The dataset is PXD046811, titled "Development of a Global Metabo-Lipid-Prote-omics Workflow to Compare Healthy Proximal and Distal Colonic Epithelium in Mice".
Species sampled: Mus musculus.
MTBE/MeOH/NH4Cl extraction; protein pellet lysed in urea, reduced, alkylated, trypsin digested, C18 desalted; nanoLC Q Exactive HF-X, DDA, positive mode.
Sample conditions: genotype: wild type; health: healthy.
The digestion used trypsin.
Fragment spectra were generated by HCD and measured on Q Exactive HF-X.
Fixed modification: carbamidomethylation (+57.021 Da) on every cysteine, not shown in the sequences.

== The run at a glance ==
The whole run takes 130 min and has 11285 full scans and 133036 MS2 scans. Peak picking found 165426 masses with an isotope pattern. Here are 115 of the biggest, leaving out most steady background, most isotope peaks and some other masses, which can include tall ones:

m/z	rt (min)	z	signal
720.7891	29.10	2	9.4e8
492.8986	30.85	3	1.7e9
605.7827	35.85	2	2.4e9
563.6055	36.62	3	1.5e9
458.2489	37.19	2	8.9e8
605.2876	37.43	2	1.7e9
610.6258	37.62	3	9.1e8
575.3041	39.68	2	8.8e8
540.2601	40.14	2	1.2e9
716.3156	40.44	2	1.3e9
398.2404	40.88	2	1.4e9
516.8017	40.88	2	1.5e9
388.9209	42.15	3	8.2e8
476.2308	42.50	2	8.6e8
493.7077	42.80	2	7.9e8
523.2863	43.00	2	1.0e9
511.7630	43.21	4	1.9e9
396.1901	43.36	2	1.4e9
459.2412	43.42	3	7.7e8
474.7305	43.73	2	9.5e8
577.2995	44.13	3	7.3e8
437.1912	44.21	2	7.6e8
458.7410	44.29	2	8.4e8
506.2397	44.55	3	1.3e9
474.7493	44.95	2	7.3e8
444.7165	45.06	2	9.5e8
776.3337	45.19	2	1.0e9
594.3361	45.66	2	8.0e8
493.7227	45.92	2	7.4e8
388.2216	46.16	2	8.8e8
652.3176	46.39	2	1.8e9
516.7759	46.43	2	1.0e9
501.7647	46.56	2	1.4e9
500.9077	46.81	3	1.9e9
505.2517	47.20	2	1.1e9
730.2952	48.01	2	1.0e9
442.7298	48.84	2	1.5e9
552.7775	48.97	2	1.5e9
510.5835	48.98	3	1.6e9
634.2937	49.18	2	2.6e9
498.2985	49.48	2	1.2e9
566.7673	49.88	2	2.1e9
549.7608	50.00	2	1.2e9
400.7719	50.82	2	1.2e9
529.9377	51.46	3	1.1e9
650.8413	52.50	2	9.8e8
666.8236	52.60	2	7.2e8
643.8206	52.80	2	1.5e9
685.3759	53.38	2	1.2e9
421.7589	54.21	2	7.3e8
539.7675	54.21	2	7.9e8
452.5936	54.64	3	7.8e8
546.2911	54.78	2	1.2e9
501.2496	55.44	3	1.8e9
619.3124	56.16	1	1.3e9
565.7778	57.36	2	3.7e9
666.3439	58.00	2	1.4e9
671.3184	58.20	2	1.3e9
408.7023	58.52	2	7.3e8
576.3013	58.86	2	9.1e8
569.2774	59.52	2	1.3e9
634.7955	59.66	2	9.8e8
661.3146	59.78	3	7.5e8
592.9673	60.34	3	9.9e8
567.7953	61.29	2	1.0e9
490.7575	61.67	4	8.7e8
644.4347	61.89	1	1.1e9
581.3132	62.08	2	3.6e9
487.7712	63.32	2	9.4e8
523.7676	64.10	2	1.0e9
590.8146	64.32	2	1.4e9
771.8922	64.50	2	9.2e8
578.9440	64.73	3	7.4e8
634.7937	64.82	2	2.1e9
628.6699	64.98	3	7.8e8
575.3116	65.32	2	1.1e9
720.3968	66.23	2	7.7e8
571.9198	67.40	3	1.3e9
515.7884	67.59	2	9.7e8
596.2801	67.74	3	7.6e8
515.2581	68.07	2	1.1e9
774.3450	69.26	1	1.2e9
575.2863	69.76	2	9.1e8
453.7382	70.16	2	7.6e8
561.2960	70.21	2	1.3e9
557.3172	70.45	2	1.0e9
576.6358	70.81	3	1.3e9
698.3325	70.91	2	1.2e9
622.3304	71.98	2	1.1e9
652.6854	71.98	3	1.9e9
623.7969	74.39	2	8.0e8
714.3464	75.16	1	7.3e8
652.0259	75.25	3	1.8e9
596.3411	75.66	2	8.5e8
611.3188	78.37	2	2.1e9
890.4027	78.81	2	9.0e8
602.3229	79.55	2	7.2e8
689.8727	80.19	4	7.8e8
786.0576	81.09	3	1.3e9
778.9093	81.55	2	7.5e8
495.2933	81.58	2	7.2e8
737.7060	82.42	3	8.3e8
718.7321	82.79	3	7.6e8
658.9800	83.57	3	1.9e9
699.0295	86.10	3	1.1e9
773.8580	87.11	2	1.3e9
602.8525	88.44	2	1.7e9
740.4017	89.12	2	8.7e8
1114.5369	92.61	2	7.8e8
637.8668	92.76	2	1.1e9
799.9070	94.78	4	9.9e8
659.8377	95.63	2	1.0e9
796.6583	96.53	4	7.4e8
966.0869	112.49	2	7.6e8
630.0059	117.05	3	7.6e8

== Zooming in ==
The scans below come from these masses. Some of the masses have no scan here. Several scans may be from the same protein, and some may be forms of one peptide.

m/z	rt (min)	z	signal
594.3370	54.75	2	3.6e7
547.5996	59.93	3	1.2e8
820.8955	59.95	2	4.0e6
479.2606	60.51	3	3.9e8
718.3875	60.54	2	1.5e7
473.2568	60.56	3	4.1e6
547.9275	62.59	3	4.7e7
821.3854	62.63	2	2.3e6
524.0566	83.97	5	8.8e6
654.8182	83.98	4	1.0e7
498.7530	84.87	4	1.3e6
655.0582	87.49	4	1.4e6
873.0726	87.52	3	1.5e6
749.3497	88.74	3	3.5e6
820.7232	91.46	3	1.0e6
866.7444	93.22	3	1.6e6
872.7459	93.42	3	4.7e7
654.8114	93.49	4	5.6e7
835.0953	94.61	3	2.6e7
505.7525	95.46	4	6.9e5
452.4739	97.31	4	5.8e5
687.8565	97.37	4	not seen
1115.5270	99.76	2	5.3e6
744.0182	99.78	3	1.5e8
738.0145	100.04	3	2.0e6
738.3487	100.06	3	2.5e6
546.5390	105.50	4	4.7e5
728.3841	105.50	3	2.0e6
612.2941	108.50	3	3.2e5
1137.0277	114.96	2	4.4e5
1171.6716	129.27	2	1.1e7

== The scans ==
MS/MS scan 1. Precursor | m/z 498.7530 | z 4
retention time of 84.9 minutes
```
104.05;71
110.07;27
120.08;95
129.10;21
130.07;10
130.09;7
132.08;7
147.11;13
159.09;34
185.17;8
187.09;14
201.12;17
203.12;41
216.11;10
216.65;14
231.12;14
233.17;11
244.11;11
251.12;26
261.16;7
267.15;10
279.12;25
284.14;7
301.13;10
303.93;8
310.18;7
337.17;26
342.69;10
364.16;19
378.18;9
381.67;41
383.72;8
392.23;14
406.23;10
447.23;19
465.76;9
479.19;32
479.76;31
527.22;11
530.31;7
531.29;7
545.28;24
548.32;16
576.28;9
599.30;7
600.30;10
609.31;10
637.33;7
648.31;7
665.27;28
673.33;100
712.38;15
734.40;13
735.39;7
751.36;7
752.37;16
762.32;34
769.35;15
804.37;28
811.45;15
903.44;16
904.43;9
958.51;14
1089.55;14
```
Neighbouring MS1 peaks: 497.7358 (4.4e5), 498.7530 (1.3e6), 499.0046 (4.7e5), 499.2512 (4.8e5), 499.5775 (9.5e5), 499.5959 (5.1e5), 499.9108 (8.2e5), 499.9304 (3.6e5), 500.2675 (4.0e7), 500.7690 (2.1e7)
Rank 1: GKHFELVFMVMPEHYK
Posterior probability: 0.99
Next best: nothing close
From: Galectin-4 (Lgals4, Q8K419) (or a close relative)
Fragment matches:
673.33	y5
120.08	imm(F)
104.05	imm(M)
203.12	internal-MV-CO
479.76	b8++
804.37	y6
110.07	imm(H)
251.12	internal-FM-CO
337.17	y5++
279.12	internal-FM
545.28	b9++
129.10	y1-H2O
364.16	internal-PEH
447.23	y3
903.44	y7
712.38	b6
811.45	b7
958.51	b8
231.12	internal-MV
1089.55	b9
147.11	y1
406.23	b7++
301.13	internal-HY
378.18	internal-VFM
576.28	y4
130.09	y1-NH3
310.18	y2
599.30	b5
Likely also present: TPHVLWPWGCDK (3+), giving y4 479.19, b5 548.32, y5 665.27, b6 734.40, y6 762.32

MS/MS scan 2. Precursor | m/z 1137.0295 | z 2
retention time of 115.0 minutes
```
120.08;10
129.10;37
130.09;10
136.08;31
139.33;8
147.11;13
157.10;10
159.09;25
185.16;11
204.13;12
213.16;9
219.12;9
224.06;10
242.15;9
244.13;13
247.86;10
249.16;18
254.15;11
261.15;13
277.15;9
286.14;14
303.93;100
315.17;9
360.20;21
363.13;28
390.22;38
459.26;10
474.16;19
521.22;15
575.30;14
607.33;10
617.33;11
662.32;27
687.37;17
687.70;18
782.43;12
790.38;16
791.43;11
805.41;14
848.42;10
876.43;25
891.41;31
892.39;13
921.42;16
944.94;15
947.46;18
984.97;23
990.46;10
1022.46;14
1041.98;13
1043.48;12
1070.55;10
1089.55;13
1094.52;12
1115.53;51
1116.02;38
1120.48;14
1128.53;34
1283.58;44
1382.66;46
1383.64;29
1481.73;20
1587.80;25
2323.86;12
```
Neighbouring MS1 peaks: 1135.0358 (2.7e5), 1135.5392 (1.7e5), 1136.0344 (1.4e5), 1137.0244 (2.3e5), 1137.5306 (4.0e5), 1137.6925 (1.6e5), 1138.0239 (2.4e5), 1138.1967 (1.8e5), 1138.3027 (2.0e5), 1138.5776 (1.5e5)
Rank 1: [Carbamyl]-FDGWDKVVFNTMQSGQWGK
Posterior probability: 0.85
Next best: none of these (0.15)
From: Galectin-4 (Lgals4, Q8K419)
Fragment matches:
1382.66	y12
1283.58	y11
390.22	y3
129.10	y1-H2O
1128.53	p-NH3++
891.41	b7
363.13	b3
662.32	y6
159.09	imm(W)
1481.73	y13
474.16	internal-DGWD
947.46	y16-NH3++
921.42	y8
790.38	y7
575.30	y5
805.41	y14++
1022.46	y9
1041.98	y18++
147.11	y1
204.13	y2
990.46	b8
120.08	imm(F)
130.09	y1-NH3

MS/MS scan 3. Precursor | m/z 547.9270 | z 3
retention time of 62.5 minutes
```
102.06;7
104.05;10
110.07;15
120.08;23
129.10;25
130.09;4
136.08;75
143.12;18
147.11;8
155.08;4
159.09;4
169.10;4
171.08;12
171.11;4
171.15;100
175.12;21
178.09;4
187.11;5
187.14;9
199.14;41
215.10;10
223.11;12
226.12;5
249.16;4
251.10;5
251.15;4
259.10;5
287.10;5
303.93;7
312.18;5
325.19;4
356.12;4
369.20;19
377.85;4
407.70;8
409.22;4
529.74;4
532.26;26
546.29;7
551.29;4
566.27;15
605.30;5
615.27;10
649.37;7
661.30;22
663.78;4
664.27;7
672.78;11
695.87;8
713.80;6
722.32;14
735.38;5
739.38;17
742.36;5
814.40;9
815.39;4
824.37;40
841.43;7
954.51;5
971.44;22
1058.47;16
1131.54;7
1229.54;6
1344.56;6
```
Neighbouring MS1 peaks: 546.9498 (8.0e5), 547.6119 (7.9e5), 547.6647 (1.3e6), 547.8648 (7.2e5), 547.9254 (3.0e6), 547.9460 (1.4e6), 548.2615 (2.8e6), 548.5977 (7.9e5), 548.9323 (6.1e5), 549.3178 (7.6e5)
Rank 1: VVVN[Deamidated]GNSFYEYGHR
Posterior probability: 0.99
Next best: nothing close
From: Galectin-4 (Lgals4, Q8K419)
Fragment matches:
171.15	a2
136.08	imm(Y)
199.14	b2
824.37	y6
532.26	y4
120.08	imm(F)
661.30	y5
971.44	y7
175.12	y1
369.20	y3
1058.47	y8
110.07	imm(H)
722.32	y12++
672.78	y11++
615.27	y10++
215.10	internal-VN[Deamidated]
664.27	y11-NH3++
102.06	imm(E)
1344.56	y11
713.80	y12-NH3++
1229.54	y10
187.11	internal-VN[Deamidated]-CO
287.10	internal-N[Deamidated]GN
259.10	internal-GNS
312.18	y2
529.74	y8++
663.78	y11-H2O++

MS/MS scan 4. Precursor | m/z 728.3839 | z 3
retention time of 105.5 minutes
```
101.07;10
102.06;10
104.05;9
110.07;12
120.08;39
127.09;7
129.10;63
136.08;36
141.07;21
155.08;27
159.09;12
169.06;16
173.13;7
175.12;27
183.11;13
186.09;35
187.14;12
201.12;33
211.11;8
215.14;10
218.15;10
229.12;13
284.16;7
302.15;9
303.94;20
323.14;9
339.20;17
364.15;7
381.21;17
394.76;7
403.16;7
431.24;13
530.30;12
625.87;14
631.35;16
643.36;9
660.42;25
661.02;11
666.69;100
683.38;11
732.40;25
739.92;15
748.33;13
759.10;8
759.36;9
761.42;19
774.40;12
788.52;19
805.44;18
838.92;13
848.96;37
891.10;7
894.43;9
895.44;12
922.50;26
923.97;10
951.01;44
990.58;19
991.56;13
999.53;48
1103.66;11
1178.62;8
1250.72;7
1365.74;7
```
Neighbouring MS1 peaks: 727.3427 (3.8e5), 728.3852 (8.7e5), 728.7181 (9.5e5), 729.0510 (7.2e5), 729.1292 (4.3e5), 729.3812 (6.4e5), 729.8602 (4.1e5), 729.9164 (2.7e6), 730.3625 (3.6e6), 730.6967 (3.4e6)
Rank 1: ANPGFSMLDFLSDKPFIKR
Posterior probability: 0.99
Next best: nothing close
From: Adipocyte plasma membrane-associated protein (Apmap, Q9D7N9)
Fragment matches:
666.69	y17+++
999.53	y17++
951.01	y16++
120.08	imm(F)
848.96	y14++
186.09	b2
175.12	y1
922.50	y15++
660.42	y5
788.52	y6
990.58	y8
805.44	y13++
169.06	b2-NH3
739.92	y12++
625.87	y10++
683.38	y11++
1103.66	y9
323.14	b4-NH3
302.15	internal-PGF
104.05	imm(M)
1365.74	y11
394.76	y6++
1250.72	y10

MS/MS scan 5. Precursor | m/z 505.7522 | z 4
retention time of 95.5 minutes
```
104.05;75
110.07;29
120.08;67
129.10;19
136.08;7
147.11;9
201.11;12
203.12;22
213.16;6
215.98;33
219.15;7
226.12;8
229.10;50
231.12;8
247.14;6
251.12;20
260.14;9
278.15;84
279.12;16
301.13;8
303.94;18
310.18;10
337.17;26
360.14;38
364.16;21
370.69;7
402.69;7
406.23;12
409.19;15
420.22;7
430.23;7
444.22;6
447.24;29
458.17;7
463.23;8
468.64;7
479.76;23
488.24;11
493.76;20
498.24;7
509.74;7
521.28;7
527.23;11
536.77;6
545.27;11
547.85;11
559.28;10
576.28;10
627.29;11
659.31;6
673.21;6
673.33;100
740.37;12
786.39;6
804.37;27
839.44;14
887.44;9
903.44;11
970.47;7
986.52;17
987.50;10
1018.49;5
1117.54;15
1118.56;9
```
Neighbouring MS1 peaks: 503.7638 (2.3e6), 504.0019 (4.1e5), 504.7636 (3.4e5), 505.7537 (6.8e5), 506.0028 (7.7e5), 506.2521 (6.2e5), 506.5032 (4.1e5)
Against scan 1, this peptide measures about 28.00 Da heavier. The peaks in common include that scan's y1, y2, y3, y4, y5, y5++, y6 and y7. Shifted by that mass, divided by the ion's charge: that scan's b5 to 627.29, b6 to 740.37, b7 to 839.44, b7++ to 420.22, b8 to 986.52.
Rank 1: [Formyl]-GKHFELVFMVMPEHYK
Posterior probability: 0.75
Next best: none of these (0.25)
From: Galectin-4 (Lgals4, Q8K419) (or a close relative), if the peptide is right
Fragment matches:
673.33	y5
104.05	imm(M)
120.08	imm(F)
229.10	internal-MP
110.07	imm(H)
447.24	y3
804.37	y6
337.17	y5++
203.12	internal-MV-CO
364.16	internal-PEH
493.76	b8++
251.12	internal-FM-CO
129.10	y1-H2O
986.52	b8
279.12	internal-FM
1117.54	b9
839.44	b7
740.37	b6
201.11	internal-MP-CO
527.23	internal-PEHY
903.44	y7
627.29	b5
576.28	y4
310.18	y2
559.28	b9++
147.11	y1
231.12	internal-MV
301.13	internal-HY
498.24	b4
136.08	imm(Y)
420.22	b7++
402.69	y6++
219.15	internal-VF-CO
370.69	b6++
213.16	internal-LV
247.14	internal-VF

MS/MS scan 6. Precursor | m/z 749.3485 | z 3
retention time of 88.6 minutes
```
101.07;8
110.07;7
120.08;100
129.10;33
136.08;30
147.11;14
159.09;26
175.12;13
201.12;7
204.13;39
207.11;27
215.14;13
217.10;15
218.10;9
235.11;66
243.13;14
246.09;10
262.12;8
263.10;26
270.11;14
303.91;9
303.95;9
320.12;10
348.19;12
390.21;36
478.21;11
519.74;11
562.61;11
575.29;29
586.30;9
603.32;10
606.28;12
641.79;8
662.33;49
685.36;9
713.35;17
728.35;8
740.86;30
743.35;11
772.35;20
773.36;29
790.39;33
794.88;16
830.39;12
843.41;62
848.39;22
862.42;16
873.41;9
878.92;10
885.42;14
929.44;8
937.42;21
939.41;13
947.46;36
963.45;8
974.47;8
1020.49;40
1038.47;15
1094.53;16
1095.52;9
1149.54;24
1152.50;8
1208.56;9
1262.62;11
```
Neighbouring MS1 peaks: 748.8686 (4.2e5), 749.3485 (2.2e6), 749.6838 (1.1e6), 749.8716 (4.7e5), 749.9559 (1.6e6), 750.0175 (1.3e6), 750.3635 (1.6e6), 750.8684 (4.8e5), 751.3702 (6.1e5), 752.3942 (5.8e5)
Relative to scan 2, this peptide measures about 27.02 Da lighter. The peaks in common include scan 2's y1, y2, y3, y5, y6 and y7.
Rank 1: FDGWDKVVFNTM[Oxidation]QSGQWGK
Posterior probability: 0.99
Next best: nothing close
From: Galectin-4 (Lgals4, Q8K419)
Fragment matches:
120.08	imm(F)
235.11	a2
662.33	y6
204.13	y2
947.46	b8
390.21	y3
790.39	y7
129.10	y1-H2O
773.36	y7-NH3
575.29	y5
263.10	b2
159.09	imm(W)
848.39	b7
937.42	y8
1094.53	b9
1038.47	y9
147.11	y1
830.39	b7-H2O
743.35	p-H2O+++
519.74	y9++
320.12	b3
262.12	internal-FN
101.07	imm(Q)
974.47	y9-CH4SO

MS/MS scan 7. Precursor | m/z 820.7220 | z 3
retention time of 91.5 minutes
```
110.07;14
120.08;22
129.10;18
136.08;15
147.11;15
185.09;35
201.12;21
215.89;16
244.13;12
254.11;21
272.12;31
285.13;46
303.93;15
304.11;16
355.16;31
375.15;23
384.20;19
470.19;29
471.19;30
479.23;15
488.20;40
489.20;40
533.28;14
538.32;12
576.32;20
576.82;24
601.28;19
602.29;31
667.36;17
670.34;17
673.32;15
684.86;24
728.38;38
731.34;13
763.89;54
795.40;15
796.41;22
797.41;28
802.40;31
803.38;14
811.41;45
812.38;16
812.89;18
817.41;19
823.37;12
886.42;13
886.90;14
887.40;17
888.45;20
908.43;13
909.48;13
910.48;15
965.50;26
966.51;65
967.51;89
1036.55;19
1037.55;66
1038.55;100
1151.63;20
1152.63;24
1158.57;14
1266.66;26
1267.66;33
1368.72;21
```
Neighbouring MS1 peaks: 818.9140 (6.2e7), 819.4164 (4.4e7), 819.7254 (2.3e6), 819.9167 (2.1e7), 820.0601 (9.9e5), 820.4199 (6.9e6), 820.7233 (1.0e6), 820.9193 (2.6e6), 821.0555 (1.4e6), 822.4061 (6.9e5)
Rank 1: FHVNFAVGQDDGADVAFHFNPR
Posterior probability: 0.90
Next best: nothing close
From: Galectin-4 (Lgals4, Q8K419) (or a close relative)
Fragment matches:
285.13	b2
797.41	b7-H2O
120.08	imm(F)
888.45	y7
384.20	b3
817.41	y6
887.40	b17-NH3++
670.34	y5
673.32	y12++
886.90	b17-H2O++
110.07	imm(H)
533.28	y4
908.43	y17++
823.37	y15++

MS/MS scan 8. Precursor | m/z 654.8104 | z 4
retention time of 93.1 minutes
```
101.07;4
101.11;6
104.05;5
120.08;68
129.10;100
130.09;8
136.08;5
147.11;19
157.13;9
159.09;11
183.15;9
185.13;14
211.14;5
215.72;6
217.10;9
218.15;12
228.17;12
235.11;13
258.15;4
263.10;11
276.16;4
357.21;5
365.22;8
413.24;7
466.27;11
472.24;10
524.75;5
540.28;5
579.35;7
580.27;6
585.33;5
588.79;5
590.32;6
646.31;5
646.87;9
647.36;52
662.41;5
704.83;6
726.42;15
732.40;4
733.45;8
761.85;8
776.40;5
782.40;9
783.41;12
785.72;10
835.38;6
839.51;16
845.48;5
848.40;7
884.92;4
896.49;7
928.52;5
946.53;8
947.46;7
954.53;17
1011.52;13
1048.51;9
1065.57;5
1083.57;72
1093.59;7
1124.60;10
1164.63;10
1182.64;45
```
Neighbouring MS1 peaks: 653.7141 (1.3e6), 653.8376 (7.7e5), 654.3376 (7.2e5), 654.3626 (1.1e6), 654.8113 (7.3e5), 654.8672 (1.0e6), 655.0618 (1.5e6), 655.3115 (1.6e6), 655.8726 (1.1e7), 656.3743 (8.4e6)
Against scan 6, the neutral mass is about 370.19 Da heavier. The peaks in common include that scan's b2, b7, b8 and y1. Shifted by that mass, divided by the ion's charge: scan 6's y9++ to 704.83 (y12++ here).
Rank 1: FDGWDKVVFNTMQSGQWGKEEK
Posterior probability: 0.99
Next best: nothing close
From: Galectin-4 (Lgals4, Q8K419)
Fragment matches:
129.10	y1-H2O
120.08	imm(F)
147.11	y1
235.11	a2
159.09	imm(W)
263.10	b2
472.24	y8-H2O++
1048.51	y9
761.85	y13++
130.09	y1-NH3
848.40	b7
947.46	b8
704.83	y12++
590.32	y5
835.38	y14++
580.27	y10-NH3++
101.11	imm(K)
776.40	y6
104.05	imm(M)
524.75	y9++
588.79	y10++
646.31	b11-H2O++
258.15	y2-H2O
101.07	imm(Q)
884.92	y15++
276.16	y2

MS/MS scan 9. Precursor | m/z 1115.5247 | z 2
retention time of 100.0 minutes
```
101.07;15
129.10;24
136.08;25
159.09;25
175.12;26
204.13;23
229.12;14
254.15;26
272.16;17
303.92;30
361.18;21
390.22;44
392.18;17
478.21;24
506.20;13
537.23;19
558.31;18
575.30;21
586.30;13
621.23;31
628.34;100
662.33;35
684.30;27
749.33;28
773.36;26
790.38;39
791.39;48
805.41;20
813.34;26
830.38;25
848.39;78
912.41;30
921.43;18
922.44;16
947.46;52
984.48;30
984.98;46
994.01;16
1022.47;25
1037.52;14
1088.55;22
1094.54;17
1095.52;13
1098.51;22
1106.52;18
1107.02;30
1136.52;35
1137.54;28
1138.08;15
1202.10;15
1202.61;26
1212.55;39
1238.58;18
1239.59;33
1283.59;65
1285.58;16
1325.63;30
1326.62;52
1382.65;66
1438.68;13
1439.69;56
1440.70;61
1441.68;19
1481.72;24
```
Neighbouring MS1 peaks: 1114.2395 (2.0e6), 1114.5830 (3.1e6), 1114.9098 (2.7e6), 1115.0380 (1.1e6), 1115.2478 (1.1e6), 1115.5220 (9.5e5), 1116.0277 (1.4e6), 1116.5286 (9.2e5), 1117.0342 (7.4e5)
Compared with scan 6, the neutral mass is about 15.99 Da lighter. The peaks in common include scan 6's b7, b8, b9, y2, y3, y5, y6 and y7. Moved by the same mass: that scan's y8 to 921.43, y9 to 1022.47.
Rank 1: FDGWDKVVFNTMQSGQWGK
Posterior probability: 0.99
Next best: nothing close
From: Galectin-4 (Lgals4, Q8K419)
Fragment matches:
848.39	b7
1382.65	y12
1283.59	y11
947.46	b8
984.98	y17++ isotope
390.22	y3
790.38	y7
1136.52	y10
662.33	y6
621.23	b5
912.41	b16-NH3++
984.48	y17++
1107.02	p-NH3++
749.33	b6
773.36	y7-NH3
159.09	imm(W)
1022.47	y9
830.38	b7-H2O
478.21	a4
1481.72	y13
129.10	y1-H2O
204.13	y2
575.30	y5
805.41	y14++
1106.52	p-H2O++
921.43	y8
1094.54	b9
101.07	imm(Q)
506.20	b4

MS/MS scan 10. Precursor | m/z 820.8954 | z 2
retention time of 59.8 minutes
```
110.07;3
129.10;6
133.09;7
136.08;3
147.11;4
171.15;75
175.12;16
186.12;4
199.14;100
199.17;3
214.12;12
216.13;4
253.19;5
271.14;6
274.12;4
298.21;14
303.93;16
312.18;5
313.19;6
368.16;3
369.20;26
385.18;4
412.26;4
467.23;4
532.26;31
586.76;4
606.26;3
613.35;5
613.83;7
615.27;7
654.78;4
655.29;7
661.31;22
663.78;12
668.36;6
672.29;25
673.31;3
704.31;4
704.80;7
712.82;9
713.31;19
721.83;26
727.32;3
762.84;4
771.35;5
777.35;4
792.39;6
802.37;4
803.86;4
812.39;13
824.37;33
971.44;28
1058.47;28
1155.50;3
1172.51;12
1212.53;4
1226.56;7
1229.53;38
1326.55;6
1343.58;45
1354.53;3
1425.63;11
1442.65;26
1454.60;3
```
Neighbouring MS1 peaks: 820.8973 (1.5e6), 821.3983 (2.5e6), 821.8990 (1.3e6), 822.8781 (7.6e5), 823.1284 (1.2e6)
Against scan 3, this peptide measures about 0.98 Da lighter. The peaks in common include that scan's y3, y4, y5, y6, y7, y8, y10 and y10++. Shifted by that mass, divided by the ion's charge: scan 3's y11 to 1343.58, y11++ to 672.29, y12++ to 721.83.
Rank 1: VVVNGNSFYEYGHR
Posterior probability: 0.99
Next best: nothing close
From: Galectin-4 (Lgals4, Q8K419)
Fragment matches:
199.14	b2
171.15	a2
1343.58	y11
1229.53	y10
824.37	y6
532.26	y4
1058.47	y8
971.44	y7
721.83	y12++
1442.65	y12
369.20	y3
672.29	y11++
661.31	y5
713.31	y12-NH3++
175.12	y1
298.21	b3
812.39	p-NH3++
1172.51	y9
663.78	y11-NH3++
214.12	internal-VN
1425.63	y12-NH3
712.82	y12-H2O++
615.27	y10++
1326.55	y11-NH3
271.14	internal-VNG
313.19	internal-VVN
771.35	y13++
312.18	y2
186.12	internal-VN-CO
586.76	y9++
412.26	b4
385.18	internal-VNGN
762.84	y13-NH3++
606.26	y10-H2O++
136.08	imm(Y)
110.07	imm(H)

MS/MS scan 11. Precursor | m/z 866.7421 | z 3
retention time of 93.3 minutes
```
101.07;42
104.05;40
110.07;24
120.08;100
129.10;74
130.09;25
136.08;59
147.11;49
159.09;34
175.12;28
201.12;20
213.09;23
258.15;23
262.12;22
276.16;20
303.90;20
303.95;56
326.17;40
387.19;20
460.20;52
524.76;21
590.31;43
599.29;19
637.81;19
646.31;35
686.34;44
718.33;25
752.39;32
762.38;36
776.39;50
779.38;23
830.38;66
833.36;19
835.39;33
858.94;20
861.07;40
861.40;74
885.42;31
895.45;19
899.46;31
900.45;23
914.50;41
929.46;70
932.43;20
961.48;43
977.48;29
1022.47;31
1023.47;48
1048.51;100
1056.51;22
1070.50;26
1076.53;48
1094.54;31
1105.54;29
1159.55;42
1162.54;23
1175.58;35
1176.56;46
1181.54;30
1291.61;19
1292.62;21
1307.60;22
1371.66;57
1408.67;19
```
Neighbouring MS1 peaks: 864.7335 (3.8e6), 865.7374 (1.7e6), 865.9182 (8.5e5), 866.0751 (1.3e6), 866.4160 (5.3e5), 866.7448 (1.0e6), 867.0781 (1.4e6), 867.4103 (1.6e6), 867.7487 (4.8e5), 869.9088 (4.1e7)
Rank 1: FD[Dehydrated]GWDKVVFNTMQSGQWGKEEK
Posterior probability: 0.45
Next best: FDGWD[Dehydrated]KVVFNTMQSGQWGKEEK (0.45); none of these (0.10)
From: Galectin-4 (Lgals4, Q8K419)
Fragment matches (first sequence):
120.08	imm(F)
1048.51	y9
861.40	p-NH3+++ isotope
129.10	y1-H2O
929.46	b8
830.38	b7
776.39	y6
147.11	y1
1076.53	b9
1176.56	y10
590.31	y5
961.48	y8
101.07	imm(Q)
1159.55	y10-NH3
861.07	p-NH3+++
104.05	imm(M)
646.31	b11++
159.09	imm(W)
835.39	y14++
130.09	y1-NH3
258.15	y2-H2O
1307.60	y11
262.12	internal-FN
524.76	y9++
1292.62	b11 isotope
276.16	y2
387.19	y3-H2O
637.81	b11-NH3++
1291.61	b11
1408.67	y12

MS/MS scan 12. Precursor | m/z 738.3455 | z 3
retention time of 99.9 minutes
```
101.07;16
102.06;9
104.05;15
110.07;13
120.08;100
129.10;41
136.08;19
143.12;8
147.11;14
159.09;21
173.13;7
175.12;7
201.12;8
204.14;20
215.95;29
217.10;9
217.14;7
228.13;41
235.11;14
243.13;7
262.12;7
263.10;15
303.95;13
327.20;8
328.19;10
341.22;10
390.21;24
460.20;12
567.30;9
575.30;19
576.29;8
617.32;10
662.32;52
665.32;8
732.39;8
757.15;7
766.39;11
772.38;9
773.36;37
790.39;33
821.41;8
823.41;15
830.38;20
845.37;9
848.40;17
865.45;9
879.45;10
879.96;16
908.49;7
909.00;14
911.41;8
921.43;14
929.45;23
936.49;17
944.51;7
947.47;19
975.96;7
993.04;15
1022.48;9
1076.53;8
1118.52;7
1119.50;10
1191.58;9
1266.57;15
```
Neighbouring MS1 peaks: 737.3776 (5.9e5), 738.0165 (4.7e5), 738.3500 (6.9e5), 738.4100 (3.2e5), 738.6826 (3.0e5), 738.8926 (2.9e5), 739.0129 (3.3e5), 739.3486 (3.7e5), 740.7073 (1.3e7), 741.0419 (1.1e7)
Against scan 9, this peptide measures about 17.02 Da lighter. Recurring here: that scan's b8, y2, y3, y5, y6, y7, y8 and y9. Moved by the same mass, divided by the ion's charge: that scan's y10 to 1119.50, y11 to 1266.57, y17++ to 975.96.
Rank 1: FDGWDKVVFN[Ammonia-loss]TMQSGQWGK
Posterior probability: 0.75
Next best: none of these (0.25)
From: Galectin-4 (Lgals4, Q8K419), if the peptide is right
Fragment matches:
120.08	imm(F)
662.32	y6
129.10	y1-H2O
773.36	y7-NH3
790.39	y7
390.21	y3
929.45	b8-H2O
159.09	imm(W)
204.14	y2
830.38	b7-H2O
947.47	b8
575.30	y5
848.40	b7
101.07	imm(Q)
104.05	imm(M)
1266.57	y11
263.10	b2
235.11	a2
921.43	y8
147.11	y1
1119.50	y10
772.38	y7-H2O
1022.48	y9
1076.53	b9-H2O
975.96	y17++

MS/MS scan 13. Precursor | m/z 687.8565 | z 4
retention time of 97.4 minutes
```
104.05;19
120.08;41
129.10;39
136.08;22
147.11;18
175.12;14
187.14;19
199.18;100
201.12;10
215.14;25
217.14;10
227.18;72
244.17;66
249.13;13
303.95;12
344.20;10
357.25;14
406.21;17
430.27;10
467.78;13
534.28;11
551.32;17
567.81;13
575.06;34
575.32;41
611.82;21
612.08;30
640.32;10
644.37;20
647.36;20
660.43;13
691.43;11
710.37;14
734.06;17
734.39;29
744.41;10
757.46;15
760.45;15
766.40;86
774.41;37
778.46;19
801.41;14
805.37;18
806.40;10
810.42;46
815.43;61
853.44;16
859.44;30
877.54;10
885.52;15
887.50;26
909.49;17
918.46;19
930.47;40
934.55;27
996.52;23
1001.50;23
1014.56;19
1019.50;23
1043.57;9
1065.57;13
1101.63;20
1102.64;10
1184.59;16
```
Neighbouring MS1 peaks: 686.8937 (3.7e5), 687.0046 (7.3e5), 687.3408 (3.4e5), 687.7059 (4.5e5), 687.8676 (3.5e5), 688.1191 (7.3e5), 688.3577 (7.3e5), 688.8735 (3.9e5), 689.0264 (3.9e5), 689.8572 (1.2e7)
Rank 1: RPIPGGLSVGMSVYIQGMAKEN[Deamidated]MRR
Posterior probability: 0.40
Next best: RPIPGGLSVGMSVYIQ[Deamidated]GMAKENMRR (0.15); RPIPGGLSVGMSVYIQGMAKENMRR isolated at M+1 (0.10); none of these (0.35)
From: Galectin-4 (Lgals4, Q8K419), if the peptide is right
Fragment matches (first sequence):
934.55	b10
1019.50	y8-NH3
136.08	imm(Y)
104.05	imm(M)
778.46	b8
760.45	b8-H2O
175.12	y1
1065.57	b11
467.78	b10++
567.81	b12-H2O++
691.43	b7
877.54	b9
430.27	b9-H2O++

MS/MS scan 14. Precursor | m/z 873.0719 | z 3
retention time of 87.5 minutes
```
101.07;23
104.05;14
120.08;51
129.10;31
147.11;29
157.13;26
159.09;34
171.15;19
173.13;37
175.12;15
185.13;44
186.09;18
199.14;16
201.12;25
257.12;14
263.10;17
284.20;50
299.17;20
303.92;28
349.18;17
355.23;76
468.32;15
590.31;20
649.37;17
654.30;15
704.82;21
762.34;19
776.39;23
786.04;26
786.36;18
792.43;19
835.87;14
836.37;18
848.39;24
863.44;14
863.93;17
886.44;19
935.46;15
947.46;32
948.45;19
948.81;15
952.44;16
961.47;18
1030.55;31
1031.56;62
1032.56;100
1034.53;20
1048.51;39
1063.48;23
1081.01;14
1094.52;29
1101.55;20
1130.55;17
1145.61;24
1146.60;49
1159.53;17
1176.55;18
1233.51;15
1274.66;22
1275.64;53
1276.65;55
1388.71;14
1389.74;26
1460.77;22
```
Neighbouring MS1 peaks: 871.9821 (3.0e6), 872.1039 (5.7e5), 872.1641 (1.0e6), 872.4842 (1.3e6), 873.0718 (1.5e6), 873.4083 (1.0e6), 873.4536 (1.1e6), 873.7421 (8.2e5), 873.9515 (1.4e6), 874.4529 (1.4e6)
Against scan 8, this peptide measures about 0.98 Da heavier. The peaks in common include scan 8's b2, b7, b8, y1, y5, y6, y9 and y12++. Shifted by that mass, divided by the ion's charge: scan 8's y13++ to 762.34, y14++ to 835.87.
Rank 1: FDGWDKVVFN[Deamidated]TMQSGQWGKEEK
Posterior probability: 0.98
Next best: nothing close
From: Galectin-4 (Lgals4, Q8K419)
Fragment matches:
120.08	imm(F)
1048.51	y9
159.09	imm(W)
947.46	b8
129.10	y1-H2O
1094.52	b9
147.11	y1
848.39	b7
101.07	imm(Q)
776.39	y6
704.82	y12++
590.31	y5
762.34	y13++
886.44	y7-H2O
961.47	y8
1176.55	y10
836.37	y14++ isotope
1159.53	y10-NH3
263.10	b2
654.30	y11++
835.87	y14++
104.05	imm(M)

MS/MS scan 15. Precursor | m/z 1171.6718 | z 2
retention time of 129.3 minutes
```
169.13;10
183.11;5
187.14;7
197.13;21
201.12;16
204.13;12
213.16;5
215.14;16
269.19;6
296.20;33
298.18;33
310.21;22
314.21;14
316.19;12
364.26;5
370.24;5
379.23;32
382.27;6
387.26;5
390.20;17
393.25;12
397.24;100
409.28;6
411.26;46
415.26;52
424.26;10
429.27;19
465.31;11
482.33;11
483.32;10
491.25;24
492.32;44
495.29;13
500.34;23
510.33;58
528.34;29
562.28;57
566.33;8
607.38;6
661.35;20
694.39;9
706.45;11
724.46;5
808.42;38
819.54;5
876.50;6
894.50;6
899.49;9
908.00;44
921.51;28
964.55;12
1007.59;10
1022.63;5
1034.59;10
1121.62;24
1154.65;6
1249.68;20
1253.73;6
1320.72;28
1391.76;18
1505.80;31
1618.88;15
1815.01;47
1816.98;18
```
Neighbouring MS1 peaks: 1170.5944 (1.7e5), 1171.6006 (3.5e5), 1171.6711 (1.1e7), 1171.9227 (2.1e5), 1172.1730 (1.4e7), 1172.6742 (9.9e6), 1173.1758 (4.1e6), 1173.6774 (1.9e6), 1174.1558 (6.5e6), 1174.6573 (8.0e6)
Rank 1: VTLTLPVLNAAQSIIFVATGEGK
Posterior probability: 0.99
Next best: nothing close
From: 6-phosphogluconolactonase (Pgls, Q9CQ60)
Fragment matches:
397.24	b4-H2O
510.33	b5-H2O
562.28	y6
415.26	b4
1815.01	y18
411.26	internal-TLPV
908.00	y18++
808.42	y8
296.20	b3-H2O
298.18	internal-TLT-H2O
1505.80	y15
528.34	b5
921.51	y9
1320.72	y13
491.25	y5
1121.62	y11
500.34	a5
310.21	internal-LPV
197.13	internal-PV
661.35	y7
1249.68	y12
429.27	internal-TLTL
1391.76	y14
390.20	y4
215.14	internal-TL
201.12	b2
1618.88	y16
314.21	b3
495.29	internal-PVLNA
316.19	internal-TLT
964.55	y19++
204.13	y2
706.45	b7-H2O
1034.59	y10
424.26	internal-PVLN
169.13	internal-PV-CO
899.49	y18-NH3++
566.33	internal-PVLNAA
187.14	internal-TL-CO
607.38	b6-H2O
183.11	b2-H2O
1022.63	b10
819.54	b8-H2O
213.16	internal-VL
724.46	b7
387.26	a4

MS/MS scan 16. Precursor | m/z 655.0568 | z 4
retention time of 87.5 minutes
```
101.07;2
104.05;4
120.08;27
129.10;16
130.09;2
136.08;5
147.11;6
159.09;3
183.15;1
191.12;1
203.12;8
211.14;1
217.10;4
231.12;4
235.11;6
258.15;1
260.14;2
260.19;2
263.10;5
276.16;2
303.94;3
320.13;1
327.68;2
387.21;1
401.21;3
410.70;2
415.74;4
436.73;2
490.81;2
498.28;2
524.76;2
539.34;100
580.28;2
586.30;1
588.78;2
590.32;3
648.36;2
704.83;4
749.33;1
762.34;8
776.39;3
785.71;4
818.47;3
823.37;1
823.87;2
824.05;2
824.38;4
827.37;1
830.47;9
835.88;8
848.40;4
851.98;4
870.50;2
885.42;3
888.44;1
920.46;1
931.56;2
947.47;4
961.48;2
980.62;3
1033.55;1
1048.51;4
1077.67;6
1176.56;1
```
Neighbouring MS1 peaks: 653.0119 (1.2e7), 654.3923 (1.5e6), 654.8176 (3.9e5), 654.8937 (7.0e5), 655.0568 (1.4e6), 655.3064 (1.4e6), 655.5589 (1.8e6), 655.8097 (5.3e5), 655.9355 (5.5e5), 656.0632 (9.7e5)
Same neutral mass as scan 14, at another charge and at about the same time. The peaks in common include scan 14's y5, y6, y8, y9, y10, y12++, y13++ and y14++.
Rank 1: FDGWDKVVFN[Deamidated]TMQSGQWGKEEK
Posterior probability: 0.98
Next best: nothing close
From: Galectin-4 (Lgals4, Q8K419)
Fragment matches:
120.08	imm(F)
129.10	y1-H2O
835.88	y14++
762.34	y13++
147.11	y1
235.11	a2
263.10	b2
704.83	y12++
848.40	b7
824.38	b21+++
785.71	y20+++
1048.51	y9
104.05	imm(M)
947.47	b8
590.32	y5
159.09	imm(W)
885.42	y15++
776.39	y6
824.05	y21+++
961.48	y8
588.78	y10++
276.16	y2
524.76	y9++
130.09	y1-NH3
101.07	imm(Q)
580.28	y10-NH3++
749.33	b6
827.37	y14-NH3++
258.15	y2-H2O
320.13	b3
1176.56	y10

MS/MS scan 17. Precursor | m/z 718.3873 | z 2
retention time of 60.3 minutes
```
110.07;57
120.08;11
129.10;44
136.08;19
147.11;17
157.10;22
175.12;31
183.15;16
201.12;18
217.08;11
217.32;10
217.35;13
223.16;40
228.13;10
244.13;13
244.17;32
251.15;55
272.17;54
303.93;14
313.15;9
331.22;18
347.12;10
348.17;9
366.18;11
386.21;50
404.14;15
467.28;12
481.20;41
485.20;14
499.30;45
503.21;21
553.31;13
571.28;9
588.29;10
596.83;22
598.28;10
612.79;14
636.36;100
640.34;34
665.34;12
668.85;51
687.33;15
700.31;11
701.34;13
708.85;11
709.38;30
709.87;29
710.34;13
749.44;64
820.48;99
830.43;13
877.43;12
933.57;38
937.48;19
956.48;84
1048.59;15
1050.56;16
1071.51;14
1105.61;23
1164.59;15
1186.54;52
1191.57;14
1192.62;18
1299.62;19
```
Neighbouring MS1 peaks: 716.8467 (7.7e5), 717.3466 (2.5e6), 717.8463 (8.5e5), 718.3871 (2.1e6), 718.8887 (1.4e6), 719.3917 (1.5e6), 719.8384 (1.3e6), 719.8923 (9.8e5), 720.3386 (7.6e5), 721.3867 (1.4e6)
Rank 1: VGSSGDIALHLNPR
Posterior probability: 0.99
Next best: nothing close
From: Galectin-4 (Lgals4, Q8K419)
Fragment matches:
636.36	y5
820.48	y7
749.44	y6
110.07	imm(H)
251.15	internal-LH
272.17	y2
668.85	y13++
386.21	y3
499.30	y4
129.10	a2
223.16	internal-LH-CO
933.57	y8
640.34	y12++
175.12	y1
709.38	p-H2O++
709.87	p-NH3++
1105.61	y10
157.10	b2
596.83	y11++
503.21	b6
937.48	b10
1050.56	b11
687.33	b8
1164.59	b12
1048.59	y9
485.20	b6-H2O
553.31	y10++
244.13	b3
467.28	y8++
598.28	b7-H2O
228.13	internal-LN
347.12	internal-SSGD
313.15	b4-H2O

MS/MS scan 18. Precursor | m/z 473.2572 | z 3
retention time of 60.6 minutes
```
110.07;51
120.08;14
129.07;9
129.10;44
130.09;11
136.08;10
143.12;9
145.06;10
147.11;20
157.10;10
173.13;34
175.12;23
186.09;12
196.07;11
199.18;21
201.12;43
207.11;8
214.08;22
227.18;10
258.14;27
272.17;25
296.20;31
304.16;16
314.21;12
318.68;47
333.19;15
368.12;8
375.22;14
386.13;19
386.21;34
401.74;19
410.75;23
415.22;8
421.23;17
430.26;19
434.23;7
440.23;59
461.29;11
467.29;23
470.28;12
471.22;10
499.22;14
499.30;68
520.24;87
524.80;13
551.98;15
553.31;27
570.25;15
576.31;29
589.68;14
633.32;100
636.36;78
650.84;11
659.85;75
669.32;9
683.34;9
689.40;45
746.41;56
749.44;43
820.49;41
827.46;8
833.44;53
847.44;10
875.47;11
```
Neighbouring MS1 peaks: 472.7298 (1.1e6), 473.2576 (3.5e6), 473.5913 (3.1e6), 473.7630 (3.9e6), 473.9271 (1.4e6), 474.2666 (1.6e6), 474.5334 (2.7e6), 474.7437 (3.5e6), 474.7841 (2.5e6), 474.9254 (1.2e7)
Rank 1: VGS[Dehydrated]SGDIALHLNPR
Posterior probability: 0.45
Next best: VGSS[Dehydrated]GDIALHLNPR (0.45)
From: Galectin-4 (Lgals4, Q8K419)
Fragment matches (first sequence):
636.36	y5
659.85	y13++
499.30	y4
440.23	y13+++
110.07	imm(H)
318.68	y5++
129.10	a2
749.44	y6
820.49	y7
386.21	y3
553.31	y10++
272.17	y2
467.29	y8++
175.12	y1
410.75	y7++
214.08	internal-GS[Dehydrated]S
421.23	y12+++
375.22	y6++
524.80	y9++
650.84	y13-H2O++
196.07	internal-GS[Dehydrated]S-H2O
157.10	b2
669.32	b8

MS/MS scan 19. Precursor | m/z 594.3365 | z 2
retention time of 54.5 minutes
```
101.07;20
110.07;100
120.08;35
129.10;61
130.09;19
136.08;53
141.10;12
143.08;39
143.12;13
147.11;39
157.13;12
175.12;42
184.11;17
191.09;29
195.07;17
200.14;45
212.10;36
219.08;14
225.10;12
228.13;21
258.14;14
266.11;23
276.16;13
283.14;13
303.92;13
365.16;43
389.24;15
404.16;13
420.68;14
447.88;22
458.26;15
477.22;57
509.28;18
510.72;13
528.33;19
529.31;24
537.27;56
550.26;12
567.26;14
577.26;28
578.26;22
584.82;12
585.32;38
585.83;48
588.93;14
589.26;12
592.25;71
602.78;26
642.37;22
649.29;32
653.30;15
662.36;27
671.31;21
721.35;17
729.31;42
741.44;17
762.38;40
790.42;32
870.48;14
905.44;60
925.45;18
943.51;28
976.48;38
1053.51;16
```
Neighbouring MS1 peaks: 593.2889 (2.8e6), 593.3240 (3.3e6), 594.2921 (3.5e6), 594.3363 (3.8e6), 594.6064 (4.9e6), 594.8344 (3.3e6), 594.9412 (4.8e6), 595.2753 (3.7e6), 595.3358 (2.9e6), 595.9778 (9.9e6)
Rank 1: GLFEVNPQKR
Posterior probability: 0.90
Next best: nothing close
From: Adipocyte plasma membrane-associated protein (Apmap, Q9D7N9)
Fragment matches:
585.83	p-NH3++
175.12	y1
585.32	p-H2O++
120.08	imm(F)
642.37	y5
101.07	imm(Q)
528.33	y4
509.28	y8++
741.44	y6
870.48	y7
143.12	a2
Likely also present: NPADGACLLEK (2+), giving y1 147.11, b2 212.10, y2 276.16, b3 283.14, y3 389.24, y5 662.36, y7 790.42, y8 905.44, y9 976.48

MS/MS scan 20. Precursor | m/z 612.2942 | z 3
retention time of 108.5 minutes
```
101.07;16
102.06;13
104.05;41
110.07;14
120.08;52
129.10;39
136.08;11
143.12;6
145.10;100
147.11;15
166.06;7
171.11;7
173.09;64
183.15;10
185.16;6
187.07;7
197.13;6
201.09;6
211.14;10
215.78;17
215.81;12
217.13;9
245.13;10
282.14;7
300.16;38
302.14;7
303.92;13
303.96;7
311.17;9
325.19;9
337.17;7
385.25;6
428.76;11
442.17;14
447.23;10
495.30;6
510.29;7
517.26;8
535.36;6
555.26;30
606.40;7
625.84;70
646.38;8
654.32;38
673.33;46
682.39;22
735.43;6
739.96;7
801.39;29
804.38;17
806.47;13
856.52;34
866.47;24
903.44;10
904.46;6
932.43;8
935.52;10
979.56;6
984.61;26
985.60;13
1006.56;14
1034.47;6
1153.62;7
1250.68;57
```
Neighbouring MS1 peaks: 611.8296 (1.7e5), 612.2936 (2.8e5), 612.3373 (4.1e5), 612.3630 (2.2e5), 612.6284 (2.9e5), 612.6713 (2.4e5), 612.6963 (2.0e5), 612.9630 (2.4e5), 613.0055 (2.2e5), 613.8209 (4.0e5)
Against scan 1, this peptide measures about 157.12 Da lighter. Recurring here: scan 1's y1, y3, y5, y5++, y6 and y7. Moved by the same mass: that scan's b5 to 442.17 (b3 here), b6 to 555.26 (b4 here), b7 to 654.32 (b5 here), b8 to 801.39 (b6 here), b9 to 932.43 (b7 here).
Rank 1: [Formyl]-HFELVFMVMPEHYK
Posterior probability: 0.90
Next best: nothing close
From: Galectin-4 (Lgals4, Q8K419) (or a close relative)
Fragment matches:
120.08	imm(F)
673.33	y5
104.05	imm(M)
129.10	y1-H2O
654.32	b5
555.26	b4
801.39	b6
804.38	y6
147.11	y1
442.17	b3
110.07	imm(H)
102.06	imm(E)
136.08	imm(Y)
903.44	y7
447.23	y3
932.43	b7
337.17	y5++
166.06	b1
1034.47	y8

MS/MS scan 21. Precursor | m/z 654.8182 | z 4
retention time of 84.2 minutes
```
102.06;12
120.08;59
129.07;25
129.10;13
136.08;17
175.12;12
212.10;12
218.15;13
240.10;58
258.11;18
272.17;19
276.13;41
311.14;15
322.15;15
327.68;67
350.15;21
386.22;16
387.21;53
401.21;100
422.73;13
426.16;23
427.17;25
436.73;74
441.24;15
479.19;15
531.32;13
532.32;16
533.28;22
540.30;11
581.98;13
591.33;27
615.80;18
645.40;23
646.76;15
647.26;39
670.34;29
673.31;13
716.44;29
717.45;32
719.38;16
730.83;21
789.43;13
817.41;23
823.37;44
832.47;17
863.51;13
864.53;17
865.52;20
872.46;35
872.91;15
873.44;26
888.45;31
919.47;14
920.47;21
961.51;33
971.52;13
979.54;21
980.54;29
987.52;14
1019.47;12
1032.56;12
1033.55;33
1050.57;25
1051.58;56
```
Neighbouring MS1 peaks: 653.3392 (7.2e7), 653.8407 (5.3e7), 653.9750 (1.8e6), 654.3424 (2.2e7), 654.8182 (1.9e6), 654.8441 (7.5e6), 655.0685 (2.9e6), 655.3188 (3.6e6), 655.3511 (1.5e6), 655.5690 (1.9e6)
Relative to scan 7, this peptide measures about 156.10 Da heavier. Recurring here: that scan's y4, y5, y6, y7, y12++ and y15++. Shifted by that mass: that scan's b2 to 441.24 (b3 here), b3 to 540.30 (b4 here).
Rank 1: RFHVNFAVGQDDGADVAFHFNPR
Posterior probability: 0.99
Next best: nothing close
From: Galectin-4 (Lgals4, Q8K419) (or a close relative)
Fragment matches:
401.21	b6++
436.73	b7++
327.68	b5++
120.08	imm(F)
823.37	y15++
872.46	b7
888.45	y7
670.34	y5
129.07	internal-GA
817.41	y6
533.28	y4
730.83	y13++
272.17	y2
615.80	y11++
386.22	y3
872.91	y16++
441.24	b3
987.52	y8
971.52	b8
673.31	y12++
212.10	internal-NP
175.12	y1
540.30	b4

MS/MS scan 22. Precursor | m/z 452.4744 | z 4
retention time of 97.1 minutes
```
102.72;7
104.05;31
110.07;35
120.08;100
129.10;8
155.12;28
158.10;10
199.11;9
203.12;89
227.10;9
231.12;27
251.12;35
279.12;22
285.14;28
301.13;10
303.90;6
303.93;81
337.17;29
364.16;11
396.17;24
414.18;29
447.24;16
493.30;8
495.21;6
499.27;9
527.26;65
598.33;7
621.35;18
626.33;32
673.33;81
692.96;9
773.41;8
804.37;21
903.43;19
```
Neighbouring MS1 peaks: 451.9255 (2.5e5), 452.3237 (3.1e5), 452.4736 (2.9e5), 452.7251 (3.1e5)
Against scan 20, the neutral mass is about 27.99 Da lighter. Shared peaks include scan 20's y3, y5, y5++, y6 and y7. Shifted by that mass: that scan's b3 to 414.18, b4 to 527.26, b5 to 626.33, b6 to 773.41.
Rank 1: HFELVFMVMPEHYK
Posterior probability: 0.99
Next best: nothing close
From: Galectin-4 (Lgals4, Q8K419) (or a close relative)
Fragment matches:
120.08	imm(F)
203.12	internal-MV-CO
673.33	y5
527.26	b4
110.07	imm(H)
251.12	internal-FM-CO
626.33	b5
104.05	imm(M)
337.17	y5++
414.18	b3
285.14	b2
231.12	internal-MV
396.17	b3-H2O
279.12	internal-FM
804.37	y6
903.43	y7
447.24	y3
364.16	internal-PEH
301.13	internal-HY
227.10	internal-PE
499.27	a4
199.11	internal-PE-CO
773.41	b6
129.10	y1-H2O

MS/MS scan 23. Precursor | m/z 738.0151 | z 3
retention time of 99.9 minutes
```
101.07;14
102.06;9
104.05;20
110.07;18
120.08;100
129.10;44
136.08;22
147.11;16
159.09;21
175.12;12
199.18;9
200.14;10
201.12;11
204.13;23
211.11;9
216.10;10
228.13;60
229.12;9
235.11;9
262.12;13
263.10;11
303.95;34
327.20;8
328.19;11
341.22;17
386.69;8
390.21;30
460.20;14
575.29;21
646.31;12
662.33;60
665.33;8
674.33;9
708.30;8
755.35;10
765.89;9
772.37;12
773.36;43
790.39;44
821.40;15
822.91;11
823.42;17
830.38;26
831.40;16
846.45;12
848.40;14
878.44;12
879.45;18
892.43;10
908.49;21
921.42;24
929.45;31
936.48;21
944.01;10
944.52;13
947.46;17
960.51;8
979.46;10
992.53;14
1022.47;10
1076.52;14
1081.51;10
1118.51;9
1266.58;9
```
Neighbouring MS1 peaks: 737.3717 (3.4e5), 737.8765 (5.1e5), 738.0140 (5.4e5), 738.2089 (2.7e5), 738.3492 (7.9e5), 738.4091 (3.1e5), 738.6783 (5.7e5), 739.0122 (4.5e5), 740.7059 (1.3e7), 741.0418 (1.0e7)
Rank 1: no reliable match

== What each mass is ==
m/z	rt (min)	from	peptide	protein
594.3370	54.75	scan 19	GLFEVNPQKR	Apmap
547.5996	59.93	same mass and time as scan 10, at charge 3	VVVNGNSFYEYGHR	Lgals4
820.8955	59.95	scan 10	VVVNGNSFYEYGHR	Lgals4
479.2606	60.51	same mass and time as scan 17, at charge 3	VGSSGDIALHLNPR	Lgals4
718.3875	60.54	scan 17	VGSSGDIALHLNPR	Lgals4
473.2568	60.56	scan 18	VGS[Dehydrated]SGDIALHLNPR (site uncertain)	Lgals4
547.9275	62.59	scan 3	VVVN[Deamidated]GNSFYEYGHR	Lgals4
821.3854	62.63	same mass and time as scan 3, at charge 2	VVVN[Deamidated]GNSFYEYGHR	Lgals4
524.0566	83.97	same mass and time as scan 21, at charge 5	RFHVNFAVGQDDGADVAFHFNPR	Lgals4 (or a close relative)
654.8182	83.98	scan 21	RFHVNFAVGQDDGADVAFHFNPR	Lgals4 (or a close relative)
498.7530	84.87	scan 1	GKHFELVFMVMPEHYK	Lgals4 (or a close relative)
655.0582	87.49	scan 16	FDGWDKVVFN[Deamidated]TMQSGQWGKEEK	Lgals4
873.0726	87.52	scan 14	FDGWDKVVFN[Deamidated]TMQSGQWGKEEK	Lgals4
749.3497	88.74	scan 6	FDGWDKVVFNTM[Oxidation]QSGQWGK	Lgals4
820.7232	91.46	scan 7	FHVNFAVGQDDGADVAFHFNPR	Lgals4 (or a close relative)
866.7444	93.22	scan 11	FD[Dehydrated]GWDKVVFNTMQSGQWGKEEK (site uncertain)	Lgals4
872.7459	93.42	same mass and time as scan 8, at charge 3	FDGWDKVVFNTMQSGQWGKEEK	Lgals4
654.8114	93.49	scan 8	FDGWDKVVFNTMQSGQWGKEEK	Lgals4
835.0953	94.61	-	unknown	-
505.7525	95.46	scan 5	[Formyl]-GKHFELVFMVMPEHYK (uncertain)	Lgals4 (or a close relative), if the peptide is right
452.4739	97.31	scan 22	HFELVFMVMPEHYK	Lgals4 (or a close relative)
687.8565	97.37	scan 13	RPIPGGLSVGMSVYIQGMAKEN[Deamidated]MRR (only a guess)	Lgals4, if the peptide is right
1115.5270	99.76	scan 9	FDGWDKVVFNTMQSGQWGK	Lgals4
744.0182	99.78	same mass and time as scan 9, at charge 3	FDGWDKVVFNTMQSGQWGK	Lgals4
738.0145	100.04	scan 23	unknown	-
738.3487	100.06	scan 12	FDGWDKVVFN[Ammonia-loss]TMQSGQWGK (uncertain)	Lgals4, if the peptide is right
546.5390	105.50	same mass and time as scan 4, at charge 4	ANPGFSMLDFLSDKPFIKR	Apmap
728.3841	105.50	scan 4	ANPGFSMLDFLSDKPFIKR	Apmap
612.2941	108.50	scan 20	[Formyl]-HFELVFMVMPEHYK	Lgals4 (or a close relative)
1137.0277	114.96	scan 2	[Carbamyl]-FDGWDKVVFNTMQSGQWGK	Lgals4
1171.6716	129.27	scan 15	VTLTLPVLNAAQSIIFVATGEGK	Pgls

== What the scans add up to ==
- Scans 1, 2, 3, 6, 7, 8, 9, 10, 11, 14, 16, 17, 18, 20, 21 and 22: 8 peptides of Galectin-4 (Lgals4, Q8K419). These scans cover residues 45-89, 98-127 and 231-244 of its 326 residues. 4 of the peptides could also come from a close relative. Scans 5, 12 and 13 may belong here too.
- Scans 4 and 19: 2 peptides of Adipocyte plasma membrane-associated protein (Apmap, Q9D7N9). These scans cover residues 170-179 and 324-342 of its 415 residues.